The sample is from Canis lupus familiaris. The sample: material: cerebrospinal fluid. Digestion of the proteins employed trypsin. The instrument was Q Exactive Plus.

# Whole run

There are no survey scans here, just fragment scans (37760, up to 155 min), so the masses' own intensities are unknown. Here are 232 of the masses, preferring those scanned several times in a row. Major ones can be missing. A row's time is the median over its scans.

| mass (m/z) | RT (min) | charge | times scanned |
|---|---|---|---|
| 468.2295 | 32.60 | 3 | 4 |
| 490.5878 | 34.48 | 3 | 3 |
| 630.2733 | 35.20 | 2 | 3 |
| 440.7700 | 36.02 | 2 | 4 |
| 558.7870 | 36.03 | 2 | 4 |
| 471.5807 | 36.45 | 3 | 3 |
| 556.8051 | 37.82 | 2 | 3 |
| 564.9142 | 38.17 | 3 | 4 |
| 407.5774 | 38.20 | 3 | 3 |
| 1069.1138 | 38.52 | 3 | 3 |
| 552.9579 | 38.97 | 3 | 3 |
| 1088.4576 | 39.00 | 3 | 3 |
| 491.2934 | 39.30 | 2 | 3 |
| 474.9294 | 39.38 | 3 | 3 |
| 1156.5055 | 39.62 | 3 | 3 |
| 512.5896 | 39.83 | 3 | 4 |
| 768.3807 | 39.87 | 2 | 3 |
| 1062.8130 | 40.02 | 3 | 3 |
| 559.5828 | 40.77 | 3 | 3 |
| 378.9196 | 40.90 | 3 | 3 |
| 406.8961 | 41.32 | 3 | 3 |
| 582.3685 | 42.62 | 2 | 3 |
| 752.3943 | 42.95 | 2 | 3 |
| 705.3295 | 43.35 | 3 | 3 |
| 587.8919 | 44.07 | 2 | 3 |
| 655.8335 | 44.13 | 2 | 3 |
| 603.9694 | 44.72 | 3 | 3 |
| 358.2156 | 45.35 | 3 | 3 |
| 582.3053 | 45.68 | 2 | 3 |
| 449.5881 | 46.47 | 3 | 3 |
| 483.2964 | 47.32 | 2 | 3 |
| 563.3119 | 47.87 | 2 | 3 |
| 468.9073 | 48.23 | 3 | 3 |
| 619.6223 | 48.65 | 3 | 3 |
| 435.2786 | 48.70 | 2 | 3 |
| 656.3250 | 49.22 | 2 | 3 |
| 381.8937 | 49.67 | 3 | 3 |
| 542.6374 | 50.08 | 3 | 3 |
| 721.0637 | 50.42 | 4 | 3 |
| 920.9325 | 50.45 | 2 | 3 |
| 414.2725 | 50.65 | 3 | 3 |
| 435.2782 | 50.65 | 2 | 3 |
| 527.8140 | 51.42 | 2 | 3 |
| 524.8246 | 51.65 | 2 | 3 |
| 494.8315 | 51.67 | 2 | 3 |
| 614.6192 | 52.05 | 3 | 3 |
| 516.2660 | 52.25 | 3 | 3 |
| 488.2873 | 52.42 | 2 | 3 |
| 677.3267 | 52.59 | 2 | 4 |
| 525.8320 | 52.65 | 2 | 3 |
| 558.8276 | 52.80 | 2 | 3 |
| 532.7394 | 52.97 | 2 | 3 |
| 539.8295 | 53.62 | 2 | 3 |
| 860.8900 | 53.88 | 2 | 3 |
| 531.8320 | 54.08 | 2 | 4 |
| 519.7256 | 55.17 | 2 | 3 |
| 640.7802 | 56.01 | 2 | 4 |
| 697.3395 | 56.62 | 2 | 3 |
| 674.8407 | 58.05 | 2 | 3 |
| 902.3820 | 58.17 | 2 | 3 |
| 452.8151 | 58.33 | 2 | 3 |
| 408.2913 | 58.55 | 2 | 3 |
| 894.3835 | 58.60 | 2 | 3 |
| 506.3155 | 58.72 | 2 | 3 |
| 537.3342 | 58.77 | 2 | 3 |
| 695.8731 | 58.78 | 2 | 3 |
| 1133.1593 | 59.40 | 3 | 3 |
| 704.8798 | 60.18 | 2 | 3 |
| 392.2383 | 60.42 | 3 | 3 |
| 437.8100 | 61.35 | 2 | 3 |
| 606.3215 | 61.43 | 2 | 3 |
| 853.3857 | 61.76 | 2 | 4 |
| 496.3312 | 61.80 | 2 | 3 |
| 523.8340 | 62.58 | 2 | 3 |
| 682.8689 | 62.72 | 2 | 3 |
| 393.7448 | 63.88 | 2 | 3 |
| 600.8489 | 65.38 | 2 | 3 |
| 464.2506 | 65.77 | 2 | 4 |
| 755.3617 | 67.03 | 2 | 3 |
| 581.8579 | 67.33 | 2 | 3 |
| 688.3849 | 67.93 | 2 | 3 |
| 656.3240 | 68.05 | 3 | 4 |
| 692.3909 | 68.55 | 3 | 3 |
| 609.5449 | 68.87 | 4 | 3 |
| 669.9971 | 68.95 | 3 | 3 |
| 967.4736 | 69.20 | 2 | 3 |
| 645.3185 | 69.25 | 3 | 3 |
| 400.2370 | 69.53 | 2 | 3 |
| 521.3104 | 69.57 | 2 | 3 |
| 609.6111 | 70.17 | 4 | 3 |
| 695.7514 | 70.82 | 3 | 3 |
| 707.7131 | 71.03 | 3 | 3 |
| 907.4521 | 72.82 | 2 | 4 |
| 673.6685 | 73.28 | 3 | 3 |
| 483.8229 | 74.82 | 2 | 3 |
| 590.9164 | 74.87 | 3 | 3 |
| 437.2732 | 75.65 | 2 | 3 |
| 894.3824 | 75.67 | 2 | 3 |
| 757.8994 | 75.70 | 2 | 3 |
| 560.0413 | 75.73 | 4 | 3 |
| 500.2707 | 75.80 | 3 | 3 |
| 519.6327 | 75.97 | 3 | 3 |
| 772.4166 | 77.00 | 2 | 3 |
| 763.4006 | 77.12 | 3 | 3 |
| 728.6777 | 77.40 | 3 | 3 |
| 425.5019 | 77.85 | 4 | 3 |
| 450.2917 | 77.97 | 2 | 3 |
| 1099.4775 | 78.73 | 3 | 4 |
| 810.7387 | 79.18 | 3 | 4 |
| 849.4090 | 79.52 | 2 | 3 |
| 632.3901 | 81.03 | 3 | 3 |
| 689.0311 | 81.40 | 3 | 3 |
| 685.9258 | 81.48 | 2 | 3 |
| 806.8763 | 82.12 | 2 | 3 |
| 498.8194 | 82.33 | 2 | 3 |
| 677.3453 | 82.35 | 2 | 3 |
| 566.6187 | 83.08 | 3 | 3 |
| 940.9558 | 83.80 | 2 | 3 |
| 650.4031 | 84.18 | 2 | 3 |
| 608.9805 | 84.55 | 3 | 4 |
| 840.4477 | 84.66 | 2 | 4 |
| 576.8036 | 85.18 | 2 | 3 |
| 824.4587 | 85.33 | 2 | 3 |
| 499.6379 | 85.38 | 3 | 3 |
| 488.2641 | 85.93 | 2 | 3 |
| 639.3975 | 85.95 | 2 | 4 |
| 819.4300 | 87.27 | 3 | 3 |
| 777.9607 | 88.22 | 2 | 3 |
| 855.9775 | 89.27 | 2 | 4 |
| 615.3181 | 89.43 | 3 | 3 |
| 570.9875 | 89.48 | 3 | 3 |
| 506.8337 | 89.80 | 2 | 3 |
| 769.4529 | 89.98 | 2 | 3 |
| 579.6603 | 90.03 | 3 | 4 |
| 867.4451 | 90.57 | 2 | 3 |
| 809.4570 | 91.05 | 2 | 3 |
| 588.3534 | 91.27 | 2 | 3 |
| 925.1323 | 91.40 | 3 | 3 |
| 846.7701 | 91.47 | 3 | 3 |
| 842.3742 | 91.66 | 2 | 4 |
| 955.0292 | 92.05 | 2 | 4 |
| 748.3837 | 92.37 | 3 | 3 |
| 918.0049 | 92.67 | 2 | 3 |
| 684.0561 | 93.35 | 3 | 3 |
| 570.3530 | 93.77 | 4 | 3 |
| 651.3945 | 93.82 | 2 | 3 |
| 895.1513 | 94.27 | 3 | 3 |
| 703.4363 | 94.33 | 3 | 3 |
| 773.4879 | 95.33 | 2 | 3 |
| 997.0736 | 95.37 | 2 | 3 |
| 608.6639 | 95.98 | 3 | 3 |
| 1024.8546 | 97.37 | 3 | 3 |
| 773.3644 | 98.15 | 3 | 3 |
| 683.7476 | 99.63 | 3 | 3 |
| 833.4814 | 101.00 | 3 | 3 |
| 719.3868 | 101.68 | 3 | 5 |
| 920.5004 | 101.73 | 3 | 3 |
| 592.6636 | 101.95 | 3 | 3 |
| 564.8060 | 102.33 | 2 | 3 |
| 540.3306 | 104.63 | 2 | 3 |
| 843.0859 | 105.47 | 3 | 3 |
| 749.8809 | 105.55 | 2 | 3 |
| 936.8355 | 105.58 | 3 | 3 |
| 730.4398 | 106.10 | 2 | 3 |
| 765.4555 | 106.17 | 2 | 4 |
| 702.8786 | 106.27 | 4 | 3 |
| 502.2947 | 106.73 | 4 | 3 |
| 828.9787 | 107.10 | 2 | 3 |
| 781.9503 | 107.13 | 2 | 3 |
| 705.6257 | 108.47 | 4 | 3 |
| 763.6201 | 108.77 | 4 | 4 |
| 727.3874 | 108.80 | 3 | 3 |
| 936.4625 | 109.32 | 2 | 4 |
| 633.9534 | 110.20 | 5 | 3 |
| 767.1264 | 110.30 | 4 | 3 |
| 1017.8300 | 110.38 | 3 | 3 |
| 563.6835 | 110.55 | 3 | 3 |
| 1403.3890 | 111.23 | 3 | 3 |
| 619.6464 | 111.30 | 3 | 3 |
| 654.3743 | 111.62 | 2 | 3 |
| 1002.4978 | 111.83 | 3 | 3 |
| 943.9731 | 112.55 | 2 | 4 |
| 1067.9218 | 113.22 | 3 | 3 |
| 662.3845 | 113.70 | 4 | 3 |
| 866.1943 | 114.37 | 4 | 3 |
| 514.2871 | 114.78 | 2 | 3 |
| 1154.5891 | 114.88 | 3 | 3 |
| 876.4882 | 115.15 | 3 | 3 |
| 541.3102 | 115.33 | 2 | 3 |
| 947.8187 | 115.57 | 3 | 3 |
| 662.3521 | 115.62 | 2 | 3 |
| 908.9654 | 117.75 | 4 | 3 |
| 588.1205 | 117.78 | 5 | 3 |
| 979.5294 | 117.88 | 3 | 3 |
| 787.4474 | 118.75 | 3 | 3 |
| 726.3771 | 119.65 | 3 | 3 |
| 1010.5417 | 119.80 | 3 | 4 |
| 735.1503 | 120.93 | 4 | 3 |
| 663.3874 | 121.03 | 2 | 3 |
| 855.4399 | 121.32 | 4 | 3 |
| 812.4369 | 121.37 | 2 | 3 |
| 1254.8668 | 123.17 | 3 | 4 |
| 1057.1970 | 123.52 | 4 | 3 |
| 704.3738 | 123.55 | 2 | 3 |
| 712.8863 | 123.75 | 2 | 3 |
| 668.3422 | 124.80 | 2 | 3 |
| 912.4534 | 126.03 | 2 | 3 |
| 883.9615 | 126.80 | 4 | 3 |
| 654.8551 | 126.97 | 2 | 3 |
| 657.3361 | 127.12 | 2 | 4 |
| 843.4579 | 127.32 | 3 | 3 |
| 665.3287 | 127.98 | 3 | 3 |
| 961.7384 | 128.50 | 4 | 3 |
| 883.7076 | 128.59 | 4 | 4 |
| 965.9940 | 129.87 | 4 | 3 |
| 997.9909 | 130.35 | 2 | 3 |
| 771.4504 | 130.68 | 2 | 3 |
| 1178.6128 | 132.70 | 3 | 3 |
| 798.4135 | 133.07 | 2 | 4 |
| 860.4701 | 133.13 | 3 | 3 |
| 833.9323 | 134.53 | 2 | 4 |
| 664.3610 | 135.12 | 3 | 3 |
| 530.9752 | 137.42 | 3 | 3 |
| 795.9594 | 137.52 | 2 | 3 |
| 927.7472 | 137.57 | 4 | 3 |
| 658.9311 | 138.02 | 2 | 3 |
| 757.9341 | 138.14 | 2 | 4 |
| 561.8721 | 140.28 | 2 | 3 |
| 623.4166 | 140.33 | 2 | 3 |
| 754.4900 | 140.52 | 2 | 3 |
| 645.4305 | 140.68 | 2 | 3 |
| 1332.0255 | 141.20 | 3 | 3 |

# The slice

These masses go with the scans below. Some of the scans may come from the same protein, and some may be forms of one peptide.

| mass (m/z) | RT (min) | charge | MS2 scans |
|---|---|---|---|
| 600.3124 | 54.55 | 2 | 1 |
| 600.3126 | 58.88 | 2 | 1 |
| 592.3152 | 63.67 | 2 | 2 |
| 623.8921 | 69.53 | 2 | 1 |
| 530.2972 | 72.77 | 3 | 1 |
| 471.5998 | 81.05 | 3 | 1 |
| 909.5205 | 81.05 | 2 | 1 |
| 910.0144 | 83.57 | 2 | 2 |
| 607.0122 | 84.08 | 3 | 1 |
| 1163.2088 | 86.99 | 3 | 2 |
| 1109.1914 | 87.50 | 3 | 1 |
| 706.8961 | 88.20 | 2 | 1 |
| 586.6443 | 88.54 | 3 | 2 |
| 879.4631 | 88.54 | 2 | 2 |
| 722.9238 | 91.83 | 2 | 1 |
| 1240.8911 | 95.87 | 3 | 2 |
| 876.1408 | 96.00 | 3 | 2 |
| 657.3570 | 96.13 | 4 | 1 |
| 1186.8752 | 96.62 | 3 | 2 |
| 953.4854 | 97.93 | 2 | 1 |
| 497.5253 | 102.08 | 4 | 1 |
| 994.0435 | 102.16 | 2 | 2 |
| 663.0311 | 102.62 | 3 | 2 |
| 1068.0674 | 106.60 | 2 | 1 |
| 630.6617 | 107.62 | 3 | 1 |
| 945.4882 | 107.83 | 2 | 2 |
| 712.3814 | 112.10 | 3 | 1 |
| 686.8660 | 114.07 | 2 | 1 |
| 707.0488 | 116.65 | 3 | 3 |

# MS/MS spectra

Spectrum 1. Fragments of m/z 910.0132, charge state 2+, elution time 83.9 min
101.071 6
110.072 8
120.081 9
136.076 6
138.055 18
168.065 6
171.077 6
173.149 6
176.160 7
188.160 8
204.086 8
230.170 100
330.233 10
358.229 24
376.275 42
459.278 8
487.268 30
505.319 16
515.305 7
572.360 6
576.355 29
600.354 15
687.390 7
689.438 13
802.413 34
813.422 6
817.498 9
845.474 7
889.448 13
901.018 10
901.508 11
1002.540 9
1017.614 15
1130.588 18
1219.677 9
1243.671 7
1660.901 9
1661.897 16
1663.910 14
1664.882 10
Matched peaks:
376.275  y1
505.319  y2
576.355  y3
689.438  y4
817.498  y5
1017.614  y7
1219.677  y9
358.229  b1
487.268  b2
600.354  b3
687.390  b4
802.413  b5
889.448  b6
1002.540  b7
1130.588  b8
1243.671  b9
330.233  a1
459.278  a2
572.360  a3
901.018  prec-H2O++
901.508  prec-NH3++
101.071  immonium Q
230.170  tag ion
Leading candidate: (+229.16)-QELSN(+0.98)SLQIAEK(+229.16) (0.99)
Source protein: Clusterin (CLU, P25473)

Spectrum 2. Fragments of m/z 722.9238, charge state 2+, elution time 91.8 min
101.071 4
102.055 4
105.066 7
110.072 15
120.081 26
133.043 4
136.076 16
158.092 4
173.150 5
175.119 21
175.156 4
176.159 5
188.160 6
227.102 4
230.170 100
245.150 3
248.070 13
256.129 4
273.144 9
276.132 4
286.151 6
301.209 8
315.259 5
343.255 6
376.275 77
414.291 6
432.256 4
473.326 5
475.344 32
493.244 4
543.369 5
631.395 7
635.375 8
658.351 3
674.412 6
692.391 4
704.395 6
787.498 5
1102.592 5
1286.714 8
Matched peaks:
175.119  y1
432.256  y4
658.351  y6
1102.592  y10
343.255  b1
543.369  b3
674.412  b4
787.498  b5
158.092  y1-NH3
315.259  a1
102.055  immonium E
230.170  tag ion
Leading candidate: (+229.16)-ITVMIPEAVSR (0.85)
Source protein: Clusterin (CLU, P25473)

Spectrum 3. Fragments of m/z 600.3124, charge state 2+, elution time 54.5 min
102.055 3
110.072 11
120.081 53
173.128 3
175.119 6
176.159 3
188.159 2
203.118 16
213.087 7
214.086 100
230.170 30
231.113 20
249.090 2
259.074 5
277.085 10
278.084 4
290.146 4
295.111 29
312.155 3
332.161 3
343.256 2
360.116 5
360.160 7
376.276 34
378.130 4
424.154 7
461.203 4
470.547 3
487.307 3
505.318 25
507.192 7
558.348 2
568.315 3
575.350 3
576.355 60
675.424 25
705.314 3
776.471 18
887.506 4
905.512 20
Matched peaks:
376.276  y1
505.318  y2
576.355  y3
675.424  y4
776.471  y5
905.512  y6
295.111  b2
424.154  b3
487.307  y2-H2O
558.348  y3-H2O
887.506  y6-H2O
231.113  b2-CH4SO
461.203  b4-CH4SO
507.192  b4-H2O
568.315  prec-CH4SO++
249.090  int M(+15.99)E-CO
259.074  int M(+15.99)E-H2O
277.085  int M(+15.99)E
378.130  int M(+15.99)ET
102.055  immonium E
120.081  immonium F
230.170  tag ion
Leading candidate: FM(+15.99)ETVAEK(+229.16) (0.99)
Source protein: Clusterin (CLU, P25473)

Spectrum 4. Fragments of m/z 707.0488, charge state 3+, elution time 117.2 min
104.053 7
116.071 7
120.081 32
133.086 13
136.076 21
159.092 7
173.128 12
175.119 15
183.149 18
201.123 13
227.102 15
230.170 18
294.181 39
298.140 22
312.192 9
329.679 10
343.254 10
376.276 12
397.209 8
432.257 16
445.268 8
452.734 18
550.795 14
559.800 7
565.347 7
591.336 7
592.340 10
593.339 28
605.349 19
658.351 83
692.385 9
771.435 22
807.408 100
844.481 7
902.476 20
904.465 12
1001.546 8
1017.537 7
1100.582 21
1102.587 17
Relative to scan 2, the neutral mass is about 674.29 Da heavier. Recurring here: scan 2's b1, y1, y4, y6 and y10.
Matched peaks:
175.119  y1
432.257  y4
658.351  y6
329.679  y6++
771.435  y7
902.476  y8
1001.546  y9
1102.587  y10
343.254  b1
605.349  b3
692.385  b4
807.408  b5
904.465  b6
1017.537  b7
1100.582  b8-H2O
173.128  int TV-CO
201.123  int TV
227.102  int PE
294.181  int PIT-H2O
298.140  int PEA
312.192  int PIT
397.209  int PEAV
104.053  immonium M
120.081  immonium F
230.170  tag ion
Leading candidate: (+229.16)-LFDSDPITVMIPEAVSR (0.99)
Source protein: Clusterin (CLU, P25473)

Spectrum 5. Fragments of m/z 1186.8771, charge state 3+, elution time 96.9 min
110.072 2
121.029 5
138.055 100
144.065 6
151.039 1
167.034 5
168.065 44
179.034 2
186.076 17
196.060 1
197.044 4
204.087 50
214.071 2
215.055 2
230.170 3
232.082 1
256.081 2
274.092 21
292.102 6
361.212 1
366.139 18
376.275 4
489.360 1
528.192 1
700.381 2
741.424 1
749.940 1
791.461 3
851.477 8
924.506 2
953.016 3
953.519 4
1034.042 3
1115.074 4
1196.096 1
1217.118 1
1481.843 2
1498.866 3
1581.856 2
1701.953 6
Matched peaks:
376.275  y1
489.360  y2
361.212  b1
138.055  oxonium HexNAc fragment
144.065  oxonium HexNAc fragment
168.065  oxonium HexNAc-2H2O
186.076  oxonium HexNAc-H2O
204.087  oxonium HexNAc
274.092  oxonium NeuAc-H2O
292.102  oxonium NeuAc
366.139  oxonium HexHexNAc
528.192  oxonium Hex2HexNAc
749.940  Y0++
851.477  Y1++
924.506  Y1+Fuc++
953.016  Y2++
1034.042  Y3++
1115.074  Y4++
1196.096  Y5++
1498.866  Y0
1701.953  Y1
230.170  tag ion
953.519  Y2++ M+1
Leading candidate: (+229.16)-MFN(+2059.73)TSSLLK(+229.16) (0.90)
Source protein: Clusterin (CLU, P25473)

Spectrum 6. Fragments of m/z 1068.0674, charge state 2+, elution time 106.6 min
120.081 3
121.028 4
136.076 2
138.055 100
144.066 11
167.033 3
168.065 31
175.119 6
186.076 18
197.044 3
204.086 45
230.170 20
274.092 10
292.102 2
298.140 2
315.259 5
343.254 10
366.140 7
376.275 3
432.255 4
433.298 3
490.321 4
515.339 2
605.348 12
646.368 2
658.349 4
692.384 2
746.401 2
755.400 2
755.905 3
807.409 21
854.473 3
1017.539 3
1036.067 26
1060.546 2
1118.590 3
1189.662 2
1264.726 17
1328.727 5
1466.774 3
Relative to scan 4, the neutral mass is about 16.00 Da heavier. The peaks in common include scan 4's b1, b3, b4, b5, b7, y1, y4 and y6.
Matched peaks:
175.119  y1
432.255  y4
658.349  y6
1328.727  y12
343.254  b1
490.321  b2
605.348  b3
692.384  b4
807.409  b5
1017.539  b7
1118.590  b8
854.473  y8-CH4SO
1264.726  y12-CH4SO
1466.774  y14-CH4SO
315.259  a1
1036.067  prec-CH4SO++
120.081  immonium F
230.170  tag ion
Leading candidate: (+229.16)-LFDSDPITVM(+15.99)IPEAVSR (0.99)
Source protein: Clusterin (CLU, P25473)

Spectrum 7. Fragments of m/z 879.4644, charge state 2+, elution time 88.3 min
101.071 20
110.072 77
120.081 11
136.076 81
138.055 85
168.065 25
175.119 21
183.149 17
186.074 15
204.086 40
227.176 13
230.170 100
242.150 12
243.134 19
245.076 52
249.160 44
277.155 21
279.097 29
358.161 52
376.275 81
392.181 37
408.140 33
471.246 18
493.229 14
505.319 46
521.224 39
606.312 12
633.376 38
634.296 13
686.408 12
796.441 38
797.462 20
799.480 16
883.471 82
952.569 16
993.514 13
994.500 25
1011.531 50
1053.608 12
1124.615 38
Matched peaks:
376.275  y1
505.319  y2
633.376  y3
796.441  y4
883.471  y5
1011.531  y6
1124.615  y7
277.155  b2
392.181  b3
521.224  b4
993.514  y6-H2O
994.500  y6-NH3
249.160  a2
493.229  a4
227.176  int LL
242.150  int LQ
243.134  int EL
245.076  int DE
279.097  int YD
358.161  int DEL
408.140  int YDE
471.246  int DELL
101.071  immonium Q
136.076  immonium Y
230.170  tag ion
Leading candidate: LYDELLQSYQEK(+229.16) (0.99)
Source protein: Clusterin (CLU, P25473)

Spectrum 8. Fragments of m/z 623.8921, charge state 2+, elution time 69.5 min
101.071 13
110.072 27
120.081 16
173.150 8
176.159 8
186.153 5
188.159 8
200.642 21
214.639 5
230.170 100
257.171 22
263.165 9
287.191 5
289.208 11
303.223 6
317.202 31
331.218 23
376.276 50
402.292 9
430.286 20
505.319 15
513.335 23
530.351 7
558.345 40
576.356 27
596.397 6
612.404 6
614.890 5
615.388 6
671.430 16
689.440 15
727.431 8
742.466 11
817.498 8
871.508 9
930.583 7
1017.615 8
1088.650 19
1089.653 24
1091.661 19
Compared with scan 1, this peptide measures about 572.24 Da lighter. The peaks in common include that scan's y1, y2, y3, y4 and y5. Shifted by that mass: scan 1's b6 to 317.202 (b1 here), b8 to 558.345 (b3 here), b9 to 671.430 (b4 here).
Matched peaks:
376.276  y1
505.319  y2
576.356  y3
689.440  y4
817.498  y5
930.583  y6
317.202  b1
430.286  b2
558.345  b3
671.430  b4
742.466  b5
871.508  b6
289.208  a1
402.292  a2
530.351  a3
614.890  prec-H2O++
101.071  immonium Q
230.170  tag ion
615.388  prec-H2O++ M+1
Leading candidate: (+229.16)-SLQIAEK(+229.16) (0.99)
Source protein: Clusterin (CLU, P25473)

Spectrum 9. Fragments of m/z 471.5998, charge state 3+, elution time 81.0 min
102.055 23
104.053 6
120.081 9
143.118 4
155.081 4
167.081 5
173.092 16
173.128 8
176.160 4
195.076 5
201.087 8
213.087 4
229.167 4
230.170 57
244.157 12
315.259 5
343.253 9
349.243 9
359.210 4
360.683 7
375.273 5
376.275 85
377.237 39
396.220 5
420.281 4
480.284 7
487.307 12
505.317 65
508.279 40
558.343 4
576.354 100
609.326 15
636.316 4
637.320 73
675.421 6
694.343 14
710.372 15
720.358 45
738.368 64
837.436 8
Against scan 3, the neutral mass is about 213.17 Da heavier. Shared peaks include that scan's y1, y2, y3 and y4. Shifted by that mass: scan 3's b2 to 508.279, b3 to 637.320.
Matched peaks:
376.275  y1
505.317  y2
576.354  y3
675.421  y4
377.237  b1
508.279  b2
637.320  b3
738.368  b4
837.436  b5
487.307  y2-H2O
244.157  y2-H2O++
558.343  y3-H2O
720.358  b4-H2O
349.243  a1
480.284  a2
609.326  a3
710.372  a4
173.092  int AE-CO
201.087  int AE
102.055  immonium E
104.053  immonium M
120.081  immonium F
230.170  tag ion
Leading candidate: (+229.16)-FMETVAEK(+229.16) (0.99)
Source protein: Clusterin (CLU, P25473)

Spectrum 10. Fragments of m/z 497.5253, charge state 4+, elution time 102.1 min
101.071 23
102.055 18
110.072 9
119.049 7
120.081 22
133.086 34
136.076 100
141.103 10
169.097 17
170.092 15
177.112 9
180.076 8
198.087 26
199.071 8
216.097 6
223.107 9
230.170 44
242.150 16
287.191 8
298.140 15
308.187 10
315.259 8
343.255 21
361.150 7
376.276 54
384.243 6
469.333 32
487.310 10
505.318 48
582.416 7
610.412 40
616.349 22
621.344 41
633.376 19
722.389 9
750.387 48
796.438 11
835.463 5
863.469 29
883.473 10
Against scan 7, the neutral mass is about 229.16 Da heavier. Shared peaks include scan 7's y1, y2, y3, y4 and y5. Shifted by that mass: scan 7's b3 to 621.344, b4 to 750.387.
Matched peaks:
376.276  y1
505.318  y2
633.376  y3
796.438  y4
883.473  y5
343.255  b1
621.344  b3
750.387  b4
863.469  b5
487.310  y2-H2O
616.349  y3-NH3
308.187  y3-H2O++
315.259  a1
722.389  a4
198.087  int QS-H2O
216.097  int QS
242.150  int LQ
101.071  immonium Q
102.055  immonium E
136.076  immonium Y
230.170  tag ion
Leading candidate: (+229.16)-LYDELLQSYQEK(+229.16) (0.99)
Source protein: Clusterin (CLU, P25473)

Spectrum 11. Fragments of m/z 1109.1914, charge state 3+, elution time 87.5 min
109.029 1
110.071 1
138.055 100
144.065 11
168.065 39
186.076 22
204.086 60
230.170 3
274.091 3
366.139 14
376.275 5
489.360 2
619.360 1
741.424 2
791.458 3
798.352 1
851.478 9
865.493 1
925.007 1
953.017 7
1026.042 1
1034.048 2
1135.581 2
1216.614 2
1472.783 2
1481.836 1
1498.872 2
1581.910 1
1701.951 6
Matched peaks:
376.275  y1
489.360  y2
138.055  oxonium HexNAc fragment
144.065  oxonium HexNAc fragment
168.065  oxonium HexNAc-2H2O
186.076  oxonium HexNAc-H2O
204.086  oxonium HexNAc
366.139  oxonium HexHexNAc
851.478  Y1++
953.017  Y2++
1034.048  Y3++
1498.872  Y0
1701.951  Y1
230.170  tag ion
Leading candidate: (+229.16)-MFNTSSLLK(+229.16) carrying about 1826 Da of N-glycan of unsettled composition, taking the precursor as the M+1 isotope peak (0.90)
Source protein: Clusterin (CLU, P25473)

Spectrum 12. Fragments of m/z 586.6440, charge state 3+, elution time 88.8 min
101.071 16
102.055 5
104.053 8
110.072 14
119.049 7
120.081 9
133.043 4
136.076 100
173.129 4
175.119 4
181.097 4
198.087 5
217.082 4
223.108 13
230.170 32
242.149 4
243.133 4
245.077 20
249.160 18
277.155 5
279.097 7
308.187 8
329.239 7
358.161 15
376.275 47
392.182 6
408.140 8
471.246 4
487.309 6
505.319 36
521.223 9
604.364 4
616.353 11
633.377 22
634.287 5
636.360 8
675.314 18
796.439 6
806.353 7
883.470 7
Same neutral mass as scan 7, in a different charge state. Shared peaks include that scan's b2, b3, b4, y1, y2, y3, y4 and y5.
Matched peaks:
376.275  y1
505.319  y2
633.377  y3
796.439  y4
883.470  y5
277.155  b2
392.182  b3
521.223  b4
487.309  y2-H2O
616.353  y3-NH3
308.187  y3-H2O++
249.160  a2
217.082  int DE-CO
242.149  int LQ
243.133  int EL
245.077  int DE
279.097  int YD
358.161  int DEL
408.140  int YDE
471.246  int DELL
101.071  immonium Q
102.055  immonium E
136.076  immonium Y
230.170  tag ion
Leading candidate: LYDELLQSYQEK(+229.16) (0.99)
Source protein: Clusterin (CLU, P25473)

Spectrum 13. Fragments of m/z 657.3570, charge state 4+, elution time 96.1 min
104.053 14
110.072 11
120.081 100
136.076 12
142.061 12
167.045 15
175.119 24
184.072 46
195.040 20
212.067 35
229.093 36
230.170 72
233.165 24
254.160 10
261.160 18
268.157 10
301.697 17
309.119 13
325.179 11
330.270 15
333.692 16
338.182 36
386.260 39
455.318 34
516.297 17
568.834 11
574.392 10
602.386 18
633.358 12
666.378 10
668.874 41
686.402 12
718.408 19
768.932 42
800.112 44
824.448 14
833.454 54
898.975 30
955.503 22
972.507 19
Matched peaks:
175.119  y1
338.182  y2
568.834  y7++
633.358  y8++
668.874  y9++
718.408  y10++
768.932  y11++
833.454  y12++
898.975  y13++
972.507  y14++
800.112  y16+++
229.093  b2
824.448  y12-H2O++
212.067  b2-NH3
309.119  b3-NH3
666.378  b4-NH3
333.692  b4-NH3++
455.318  int PK(+229.16)
602.386  int PK(+229.16)F
104.053  immonium M
120.081  immonium F
136.076  immonium Y
230.170  tag ion
Leading candidate: NNPK(+229.16)FMETVAEK(+229.16)ALQEYR (0.99)
Source protein: Clusterin (CLU, P25473)

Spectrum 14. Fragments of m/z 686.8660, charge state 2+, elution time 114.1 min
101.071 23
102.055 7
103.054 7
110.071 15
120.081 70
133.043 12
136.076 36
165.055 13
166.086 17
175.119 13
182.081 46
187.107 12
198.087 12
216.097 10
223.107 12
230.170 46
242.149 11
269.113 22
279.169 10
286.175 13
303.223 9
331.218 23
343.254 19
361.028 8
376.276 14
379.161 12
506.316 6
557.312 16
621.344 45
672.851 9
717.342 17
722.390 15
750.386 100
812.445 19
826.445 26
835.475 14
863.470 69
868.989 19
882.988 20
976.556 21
Against scan 10, this peptide measures about 614.35 Da lighter. Shared peaks include that scan's b1, b3, b4 and b5. Shifted by that mass: scan 10's y4 to 182.081 (y1 here), y5 to 269.113 (y2 here).
Matched peaks:
182.081  y1
269.113  y2
343.254  b1
506.316  b2
621.344  b3
750.386  b4
863.470  b5
976.556  b6
379.161  y3-H2O
722.390  a4
835.475  a5
198.087  int QS-H2O
216.097  int QS
242.149  int LQ
101.071  immonium Q
102.055  immonium E
136.076  immonium Y
230.170  tag ion
Leading candidate: (+229.16)-LYDELLQSY (0.99)
Source protein: Clusterin (CLU, P25473)

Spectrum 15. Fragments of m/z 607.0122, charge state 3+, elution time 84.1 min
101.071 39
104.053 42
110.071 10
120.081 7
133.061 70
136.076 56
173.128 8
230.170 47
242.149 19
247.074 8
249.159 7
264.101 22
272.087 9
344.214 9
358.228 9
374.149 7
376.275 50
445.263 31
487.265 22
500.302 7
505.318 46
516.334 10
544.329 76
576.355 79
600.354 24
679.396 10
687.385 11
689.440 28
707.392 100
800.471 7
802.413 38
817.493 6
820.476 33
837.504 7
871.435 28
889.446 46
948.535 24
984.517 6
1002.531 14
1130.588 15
The same neutral mass as scan 1, in a different charge state and at about the same time. Recurring here: scan 1's b6, b7, b8, y1, y2, y3, y4 and y5.
Matched peaks:
376.275  y1
505.318  y2
576.355  y3
689.440  y4
817.493  y5
358.228  b1
600.354  b3
687.385  b4
802.413  b5
889.446  b6
1002.531  b7
1130.588  b8
800.471  y5-NH3
500.302  y7-H2O++
871.435  b6-H2O
984.517  b7-H2O
242.149  int LQ
101.071  immonium Q
230.170  tag ion
Leading candidate: (+229.16)-QELSN(+0.98)SLQIAEK(+229.16) (0.99)
Source protein: Clusterin (CLU, P25473)

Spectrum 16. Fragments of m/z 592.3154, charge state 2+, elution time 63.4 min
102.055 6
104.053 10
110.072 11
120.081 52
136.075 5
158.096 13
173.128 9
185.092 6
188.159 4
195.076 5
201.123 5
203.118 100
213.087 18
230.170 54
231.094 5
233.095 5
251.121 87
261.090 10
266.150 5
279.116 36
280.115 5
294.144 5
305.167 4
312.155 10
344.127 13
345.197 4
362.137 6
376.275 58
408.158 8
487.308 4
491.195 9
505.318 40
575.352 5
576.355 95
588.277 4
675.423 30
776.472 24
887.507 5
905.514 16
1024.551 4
Relative to scan 9, this peptide measures about 229.16 Da lighter. The peaks in common include scan 9's y1, y2, y3 and y4. Shifted by that mass: scan 9's b2 to 279.116, b3 to 408.158.
Matched peaks:
376.275  y1
505.318  y2
576.355  y3
675.423  y4
776.472  y5
905.514  y6
279.116  b2
408.158  b3
487.308  y2-H2O
887.507  y6-H2O
491.195  b4-H2O
251.121  a2
173.128  int TV-CO
201.123  int TV
233.095  int ME-CO
261.090  int ME
344.127  int MET-H2O
362.137  int MET
102.055  immonium E
104.053  immonium M
120.081  immonium F
230.170  tag ion
Leading candidate: FMETVAEK(+229.16) (0.99)
Source protein: Clusterin (CLU, P25473)

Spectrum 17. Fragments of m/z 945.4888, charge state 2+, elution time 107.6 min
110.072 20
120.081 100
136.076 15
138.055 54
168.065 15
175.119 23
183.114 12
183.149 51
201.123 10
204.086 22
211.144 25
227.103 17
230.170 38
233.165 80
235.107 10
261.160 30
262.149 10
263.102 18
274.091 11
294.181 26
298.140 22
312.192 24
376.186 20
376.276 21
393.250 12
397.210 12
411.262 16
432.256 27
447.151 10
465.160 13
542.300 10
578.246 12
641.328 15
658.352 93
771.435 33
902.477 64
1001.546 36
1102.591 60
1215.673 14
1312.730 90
Against scan 4, this peptide measures about 229.16 Da lighter. Shared peaks include that scan's y1, y4, y6, y7, y8, y9 and y10. Moved by the same mass: that scan's b3 to 376.186, b5 to 578.246.
Matched peaks:
175.119  y1
262.149  y2
432.256  y4
658.352  y6
771.435  y7
902.477  y8
1001.546  y9
1102.591  y10
1215.673  y11
1312.730  y12
261.160  b2
376.186  b3
578.246  b5
641.328  y6-NH3
233.165  a2
183.114  int TV-H2O
183.149  int PI-CO
201.123  int TV
211.144  int PI
227.103  int PE
235.107  int FD-CO
263.102  int FD
294.181  int PIT-H2O
298.140  int PEA
312.192  int PIT
397.210  int PEAV
411.262  int PITV
465.160  int FDSD
542.300  int PITVM
120.081  immonium F
Leading candidate: LFDSDPITVMIPEAVSR (0.99)
Source protein: Clusterin (CLU, P25473)

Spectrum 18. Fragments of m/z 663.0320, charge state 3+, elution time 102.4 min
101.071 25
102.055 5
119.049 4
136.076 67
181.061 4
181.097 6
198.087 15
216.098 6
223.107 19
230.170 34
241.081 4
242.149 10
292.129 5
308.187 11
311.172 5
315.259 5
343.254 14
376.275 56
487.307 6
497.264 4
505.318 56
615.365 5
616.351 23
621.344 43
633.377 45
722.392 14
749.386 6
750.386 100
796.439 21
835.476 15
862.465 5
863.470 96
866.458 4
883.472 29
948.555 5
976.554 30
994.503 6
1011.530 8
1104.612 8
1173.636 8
Same neutral mass as scan 10, at another charge and at about the same time. Recurring here: scan 10's b3, b4, b5, y1, y2, y3, y4 and y5.
Matched peaks:
376.275  y1
505.318  y2
633.377  y3
796.439  y4
883.472  y5
1011.530  y6
343.254  b1
621.344  b3
750.386  b4
863.470  b5
976.554  b6
1104.612  b7
487.307  y2-H2O
615.365  y3-H2O
616.351  y3-NH3
308.187  y3-H2O++
994.503  y6-NH3
497.264  y6-H2O++
1173.636  b8-H2O
315.259  a1
722.392  a4
835.476  a5
948.555  a6
198.087  int QS-H2O
216.098  int QS
242.149  int LQ
292.129  int YQ
101.071  immonium Q
102.055  immonium E
136.076  immonium Y
230.170  tag ion
Leading candidate: (+229.16)-LYDELLQSYQEK(+229.16) (0.99)
Source protein: Clusterin (CLU, P25473)

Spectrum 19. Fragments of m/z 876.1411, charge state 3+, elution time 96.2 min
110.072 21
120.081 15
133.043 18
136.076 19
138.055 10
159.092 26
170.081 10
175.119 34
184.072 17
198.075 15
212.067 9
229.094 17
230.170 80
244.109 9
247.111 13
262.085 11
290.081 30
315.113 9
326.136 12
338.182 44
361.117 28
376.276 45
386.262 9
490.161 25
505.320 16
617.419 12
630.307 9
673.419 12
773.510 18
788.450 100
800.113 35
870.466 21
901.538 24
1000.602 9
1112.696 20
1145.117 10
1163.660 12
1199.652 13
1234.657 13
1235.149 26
Same neutral mass as scan 13, at another charge and at about the same time. The peaks in common include that scan's b2, y1, y2 and y16+++.
Matched peaks:
175.119  y1
338.182  y2
1199.652  y16++
800.113  y16+++
229.094  b2
1145.117  b16++
212.067  b2-NH3
870.466  prec-NH3+++
120.081  immonium F
136.076  immonium Y
230.170  tag ion
Leading candidate: NNPK(+229.16)FMETVAEK(+229.16)ALQEYR (0.60)
Source protein: Clusterin (CLU, P25473), if the peptide is right

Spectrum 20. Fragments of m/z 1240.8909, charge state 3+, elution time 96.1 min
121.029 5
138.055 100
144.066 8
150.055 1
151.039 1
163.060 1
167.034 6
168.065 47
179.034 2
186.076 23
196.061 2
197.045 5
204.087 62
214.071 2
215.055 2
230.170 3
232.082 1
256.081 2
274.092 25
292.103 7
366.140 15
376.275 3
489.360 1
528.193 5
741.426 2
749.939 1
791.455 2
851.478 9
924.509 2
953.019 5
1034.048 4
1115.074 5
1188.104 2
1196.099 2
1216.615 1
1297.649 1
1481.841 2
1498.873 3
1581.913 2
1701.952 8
Matched peaks:
376.275  y1
489.360  y2
138.055  oxonium HexNAc fragment
144.066  oxonium HexNAc fragment
168.065  oxonium HexNAc-2H2O
186.076  oxonium HexNAc-H2O
204.087  oxonium HexNAc
274.092  oxonium NeuAc-H2O
292.103  oxonium NeuAc
366.140  oxonium HexHexNAc
528.193  oxonium Hex2HexNAc
749.939  Y0++
851.478  Y1++
924.509  Y1+Fuc++
953.019  Y2++
1034.048  Y3++
1115.074  Y4++
1196.099  Y5++
1498.873  Y0
1701.952  Y1
230.170  tag ion
Leading candidate: (+229.16)-MFN(+2221.79)TSSLLK(+229.16) (0.90)
Source protein: Clusterin (CLU, P25473)

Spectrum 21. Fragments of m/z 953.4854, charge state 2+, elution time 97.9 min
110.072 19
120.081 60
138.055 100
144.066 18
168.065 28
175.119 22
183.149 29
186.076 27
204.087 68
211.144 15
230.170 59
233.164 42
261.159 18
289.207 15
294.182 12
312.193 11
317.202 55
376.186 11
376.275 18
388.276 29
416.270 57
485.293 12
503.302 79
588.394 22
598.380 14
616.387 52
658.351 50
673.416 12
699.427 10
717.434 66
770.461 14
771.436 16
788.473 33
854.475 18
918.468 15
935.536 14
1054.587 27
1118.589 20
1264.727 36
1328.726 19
Compared with scan 6, this peptide measures about 229.16 Da lighter. Shared peaks include that scan's y1, y6 and y12. Moved by the same mass: scan 6's b2 to 261.159, b3 to 376.186.
Matched peaks:
175.119  y1
658.351  y6
771.436  y7
918.468  y8
1118.589  y10
1328.726  y12
261.159  b2
376.186  b3
854.475  y8-CH4SO
1054.587  y10-CH4SO
1264.727  y12-CH4SO
233.164  a2
294.182  int PIT-H2O
312.193  int PIT
120.081  immonium F
Leading candidate: LFDSDPITVM(+15.99)IPEAVSR (0.99)
Source protein: Clusterin (CLU, P25473)

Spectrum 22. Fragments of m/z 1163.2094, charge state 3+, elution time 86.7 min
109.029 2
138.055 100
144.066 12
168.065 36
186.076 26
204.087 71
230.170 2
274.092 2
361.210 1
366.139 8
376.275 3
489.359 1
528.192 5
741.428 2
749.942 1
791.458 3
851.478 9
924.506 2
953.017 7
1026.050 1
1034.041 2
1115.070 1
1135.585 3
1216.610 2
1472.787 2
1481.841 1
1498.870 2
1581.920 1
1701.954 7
Matched peaks:
376.275  y1
489.359  y2
361.210  b1
138.055  oxonium HexNAc fragment
144.066  oxonium HexNAc fragment
168.065  oxonium HexNAc-2H2O
186.076  oxonium HexNAc-H2O
204.087  oxonium HexNAc
366.139  oxonium HexHexNAc
528.192  oxonium Hex2HexNAc
749.942  Y0++
851.478  Y1++
953.017  Y2++
1034.041  Y3++
1115.070  Y4++
1498.870  Y0
1701.954  Y1
230.170  tag ion
Leading candidate: (+229.16)-MFNTSSLLK(+229.16) plus an N-glycan near 1988 Da; its composition is open, taking the precursor as the M+1 isotope peak (0.90)
Source protein: Clusterin (CLU, P25473)

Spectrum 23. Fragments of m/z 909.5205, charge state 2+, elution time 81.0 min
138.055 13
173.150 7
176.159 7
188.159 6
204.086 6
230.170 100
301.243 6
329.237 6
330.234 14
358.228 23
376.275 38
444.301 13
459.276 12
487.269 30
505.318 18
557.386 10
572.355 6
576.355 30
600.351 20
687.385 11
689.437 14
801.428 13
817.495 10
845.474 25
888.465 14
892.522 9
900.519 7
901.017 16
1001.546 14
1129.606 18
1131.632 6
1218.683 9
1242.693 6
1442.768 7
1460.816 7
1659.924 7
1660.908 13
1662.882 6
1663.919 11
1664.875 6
Against scan 1, the neutral mass is about 0.99 Da lighter. Shared peaks include that scan's b2, b3, b4, y1, y2, y3, y4 and y5. Shifted by that mass: scan 1's b5 to 801.428, b6 to 888.465, b7 to 1001.546, b8 to 1129.606, b9 to 1242.693.
Matched peaks:
376.275  y1
505.318  y2
576.355  y3
689.437  y4
817.495  y5
1218.683  y9
1460.816  y11
358.228  b1
487.269  b2
600.351  b3
687.385  b4
801.428  b5
888.465  b6
1001.546  b7
1129.606  b8
1242.693  b9
1442.768  b11
330.234  a1
459.276  a2
572.355  a3
900.519  prec-H2O++
901.017  prec-NH3++
230.170  tag ion
Leading candidate: (+229.16)-QELSNSLQIAEK(+229.16) (0.99)
Source protein: Clusterin (CLU, P25473)

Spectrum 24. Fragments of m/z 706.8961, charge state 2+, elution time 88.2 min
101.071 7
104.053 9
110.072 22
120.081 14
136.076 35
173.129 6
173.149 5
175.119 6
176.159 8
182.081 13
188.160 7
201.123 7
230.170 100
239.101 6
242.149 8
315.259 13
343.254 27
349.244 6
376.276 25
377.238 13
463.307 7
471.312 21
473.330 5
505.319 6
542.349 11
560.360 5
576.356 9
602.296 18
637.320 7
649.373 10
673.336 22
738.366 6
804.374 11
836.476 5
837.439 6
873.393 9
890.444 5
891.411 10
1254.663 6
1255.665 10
The same neutral mass as scan 9, at another charge, but 7 min later. Shared peaks include that scan's b1, b3, b4, b5, y1, y2 and y3.
Matched peaks:
376.276  y1
505.319  y2
576.356  y3
377.238  b1
637.320  b3
738.366  b4
837.439  b5
349.244  a1
104.053  immonium M
120.081  immonium F
230.170  tag ion
Leading candidate: (+229.16)-FMETVAEK(+229.16) (0.99)
Source protein: Clusterin (CLU, P25473)

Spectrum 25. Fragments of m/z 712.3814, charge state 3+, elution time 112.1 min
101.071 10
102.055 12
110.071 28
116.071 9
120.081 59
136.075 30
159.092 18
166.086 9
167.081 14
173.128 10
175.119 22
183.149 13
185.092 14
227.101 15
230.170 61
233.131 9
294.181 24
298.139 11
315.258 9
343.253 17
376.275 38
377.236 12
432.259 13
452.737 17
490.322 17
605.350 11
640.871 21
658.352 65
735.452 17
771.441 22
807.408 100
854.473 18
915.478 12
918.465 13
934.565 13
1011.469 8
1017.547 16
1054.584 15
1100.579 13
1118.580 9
Same neutral mass as scan 6, at another charge, but 6 min later. Recurring here: that scan's b2, b3, b5, b7, b8, y1, y4 and y6.
Matched peaks:
175.119  y1
432.259  y4
658.352  y6
771.441  y7
918.465  y8
343.253  b1
490.322  b2
605.350  b3
807.408  b5
1017.547  b7
1118.580  b8
854.473  y8-CH4SO
1054.584  y10-CH4SO
1100.579  b8-H2O
315.258  a1
227.101  int PE
298.139  int PEA
102.055  immonium E
120.081  immonium F
230.170  tag ion
Leading candidate: (+229.16)-LFDSDPITVM(+15.99)IPEAVSR (0.99)
Source protein: Clusterin (CLU, P25473)

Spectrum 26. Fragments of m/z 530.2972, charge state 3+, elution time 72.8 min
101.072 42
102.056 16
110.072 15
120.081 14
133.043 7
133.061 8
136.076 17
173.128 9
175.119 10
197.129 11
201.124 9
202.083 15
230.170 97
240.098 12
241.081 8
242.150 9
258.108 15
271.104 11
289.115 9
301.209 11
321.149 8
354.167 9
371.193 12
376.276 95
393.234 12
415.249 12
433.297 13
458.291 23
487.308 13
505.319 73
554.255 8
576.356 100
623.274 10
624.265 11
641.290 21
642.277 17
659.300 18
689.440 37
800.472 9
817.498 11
Relative to scan 23, this peptide measures about 229.16 Da lighter. Recurring here: scan 23's y1, y2, y3, y4 and y5. Moved by the same mass: scan 23's b2 to 258.108, b3 to 371.193, b6 to 659.300.
Matched peaks:
376.276  y1
505.319  y2
576.356  y3
689.440  y4
817.498  y5
258.108  b2
371.193  b3
659.300  b6
487.308  y2-H2O
800.472  y5-NH3
240.098  b2-H2O
241.081  b2-NH3
354.167  b3-NH3
554.255  b5-H2O
641.290  b6-H2O
642.277  b6-NH3
101.072  a1
173.128  int LS-CO
201.124  int LS
202.083  int SN
242.150  int LQ
271.104  int SNS-H2O
289.115  int SNS
102.056  immonium E
230.170  tag ion
Leading candidate: QELSNSLQIAEK(+229.16) (0.99)
Source protein: Clusterin (CLU, P25473)

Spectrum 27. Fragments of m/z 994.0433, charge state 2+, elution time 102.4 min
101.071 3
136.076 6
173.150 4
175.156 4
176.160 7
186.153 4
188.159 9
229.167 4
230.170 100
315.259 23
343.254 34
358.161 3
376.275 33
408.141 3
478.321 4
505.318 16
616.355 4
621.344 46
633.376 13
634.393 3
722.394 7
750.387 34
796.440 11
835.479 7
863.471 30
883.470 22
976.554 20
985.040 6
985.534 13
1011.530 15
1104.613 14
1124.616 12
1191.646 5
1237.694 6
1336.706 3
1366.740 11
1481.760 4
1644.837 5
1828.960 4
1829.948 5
Same neutral mass as scan 10, in a different charge state and at about the same time. Recurring here: scan 10's b3, b4, b5, y1, y2, y3, y4 and y5.
Matched peaks:
376.275  y1
505.318  y2
633.376  y3
796.440  y4
883.470  y5
1011.530  y6
1124.616  y7
1237.694  y8
1366.740  y9
1481.760  y10
1644.837  y11
343.254  b1
621.344  b3
750.387  b4
863.471  b5
976.554  b6
1104.613  b7
1191.646  b8
616.355  y3-NH3
1336.706  b9-H2O
315.259  a1
478.321  a2
722.394  a4
835.479  a5
985.040  prec-H2O++
985.534  prec-NH3++
358.161  int DEL
408.141  int YDE
101.071  immonium Q
136.076  immonium Y
230.170  tag ion
Leading candidate: (+229.16)-LYDELLQSYQEK(+229.16) (0.99)
Source protein: Clusterin (CLU, P25473)

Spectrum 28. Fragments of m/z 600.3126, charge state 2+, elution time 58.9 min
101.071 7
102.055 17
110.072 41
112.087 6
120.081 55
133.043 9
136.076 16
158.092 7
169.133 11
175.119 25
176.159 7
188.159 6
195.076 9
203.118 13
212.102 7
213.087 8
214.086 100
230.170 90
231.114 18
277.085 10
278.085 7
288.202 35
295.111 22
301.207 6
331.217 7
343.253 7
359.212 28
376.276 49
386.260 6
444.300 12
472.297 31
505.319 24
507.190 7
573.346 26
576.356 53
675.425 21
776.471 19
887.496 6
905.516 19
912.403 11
Same precursor as scan 3, but 4 min later. Recurring here: scan 3's b2, y1, y2, y3, y4, y5 and y6.
Matched peaks:
376.276  y1
505.319  y2
576.356  y3
675.425  y4
776.471  y5
905.516  y6
295.111  b2
887.496  y6-H2O
231.114  b2-CH4SO
507.190  b4-H2O
102.055  immonium E
120.081  immonium F
230.170  tag ion
Leading candidate: FM(+15.99)ETVAEK(+229.16) (0.99)
Source protein: Clusterin (CLU, P25473)

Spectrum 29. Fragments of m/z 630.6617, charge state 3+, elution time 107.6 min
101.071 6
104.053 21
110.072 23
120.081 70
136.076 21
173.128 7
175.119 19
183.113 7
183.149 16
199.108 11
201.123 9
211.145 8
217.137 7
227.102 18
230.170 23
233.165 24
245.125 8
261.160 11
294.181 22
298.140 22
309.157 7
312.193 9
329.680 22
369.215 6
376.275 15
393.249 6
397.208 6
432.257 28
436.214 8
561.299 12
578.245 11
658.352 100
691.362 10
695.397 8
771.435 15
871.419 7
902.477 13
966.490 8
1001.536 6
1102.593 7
Same neutral mass as scan 17, at another charge and at about the same time. The peaks in common include that scan's b5, y1, y4, y6, y7, y8, y9 and y10.
Matched peaks:
175.119  y1
432.257  y4
561.299  y5
658.352  y6
329.680  y6++
771.435  y7
902.477  y8
1001.536  y9
1102.593  y10
261.160  b2
578.245  b5
245.125  y2-NH3
871.419  b8-H2O
233.165  a2
173.128  int TV-CO
183.113  int TV-H2O
183.149  int PI-CO
199.108  int PE-CO
201.123  int TV
211.145  int PI
227.102  int PE
294.181  int PIT-H2O
298.140  int PEA
312.193  int PIT
397.208  int PEAV
104.053  immonium M
120.081  immonium F
Leading candidate: LFDSDPITVMIPEAVSR (0.99)
Source protein: Clusterin (CLU, P25473)

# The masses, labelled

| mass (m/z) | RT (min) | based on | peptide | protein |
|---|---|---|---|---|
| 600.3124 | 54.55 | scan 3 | FM(+15.99)ETVAEK(+229.16) | CLU |
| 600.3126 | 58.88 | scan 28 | FM(+15.99)ETVAEK(+229.16) | CLU |
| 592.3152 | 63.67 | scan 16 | FMETVAEK(+229.16) | CLU |
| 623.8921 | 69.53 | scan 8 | (+229.16)-SLQIAEK(+229.16) | CLU |
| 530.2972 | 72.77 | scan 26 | QELSNSLQIAEK(+229.16) | CLU |
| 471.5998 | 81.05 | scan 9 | (+229.16)-FMETVAEK(+229.16) | CLU |
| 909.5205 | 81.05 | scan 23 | (+229.16)-QELSNSLQIAEK(+229.16) | CLU |
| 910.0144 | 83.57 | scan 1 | (+229.16)-QELSN(+0.98)SLQIAEK(+229.16) | CLU |
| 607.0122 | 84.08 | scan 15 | (+229.16)-QELSN(+0.98)SLQIAEK(+229.16) | CLU |
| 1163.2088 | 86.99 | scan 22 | (+229.16)-MFNTSSLLK(+229.16) plus an N-glycan near 1988 Da; its composition is open, taking the precursor as the M+1 isotope peak | CLU |
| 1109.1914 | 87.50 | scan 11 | (+229.16)-MFNTSSLLK(+229.16) plus an N-glycan near 1826 Da; its composition is open, taking the precursor as the M+1 isotope peak | CLU |
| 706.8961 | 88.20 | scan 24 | (+229.16)-FMETVAEK(+229.16) | CLU |
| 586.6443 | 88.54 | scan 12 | LYDELLQSYQEK(+229.16) | CLU |
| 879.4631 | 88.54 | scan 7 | LYDELLQSYQEK(+229.16) | CLU |
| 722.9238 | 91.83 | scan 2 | (+229.16)-ITVMIPEAVSR | CLU |
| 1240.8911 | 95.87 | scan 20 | (+229.16)-MFN(+2221.79)TSSLLK(+229.16) | CLU |
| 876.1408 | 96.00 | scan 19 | NNPK(+229.16)FMETVAEK(+229.16)ALQEYR (uncertain) | CLU, if the peptide is right |
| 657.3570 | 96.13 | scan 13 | NNPK(+229.16)FMETVAEK(+229.16)ALQEYR | CLU |
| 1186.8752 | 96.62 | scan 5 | (+229.16)-MFN(+2059.73)TSSLLK(+229.16) | CLU |
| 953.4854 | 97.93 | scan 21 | LFDSDPITVM(+15.99)IPEAVSR | CLU |
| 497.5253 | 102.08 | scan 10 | (+229.16)-LYDELLQSYQEK(+229.16) | CLU |
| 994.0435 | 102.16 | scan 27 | (+229.16)-LYDELLQSYQEK(+229.16) | CLU |
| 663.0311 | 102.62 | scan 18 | (+229.16)-LYDELLQSYQEK(+229.16) | CLU |
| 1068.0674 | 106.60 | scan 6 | (+229.16)-LFDSDPITVM(+15.99)IPEAVSR | CLU |
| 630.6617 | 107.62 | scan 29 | LFDSDPITVMIPEAVSR | CLU |
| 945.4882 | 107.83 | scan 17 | LFDSDPITVMIPEAVSR | CLU |
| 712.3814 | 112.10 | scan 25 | (+229.16)-LFDSDPITVM(+15.99)IPEAVSR | CLU |
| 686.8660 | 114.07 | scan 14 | (+229.16)-LYDELLQSY | CLU |
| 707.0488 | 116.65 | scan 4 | (+229.16)-LFDSDPITVMIPEAVSR | CLU |

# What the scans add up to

- Scans 1, 2, 3, 4, 5, 6, 7, 8, 9, 10, 11, 12, 13, 14, 15, 16, 17, 18, 20, 21, 22, 23, 24, 25, 26, 27, 28 and 29: 9 peptides of Clusterin (CLU, P25473). These scans cover residues 321-332, 336-356 and 405-439 of its 445 residues. Scan 19 may belong here too.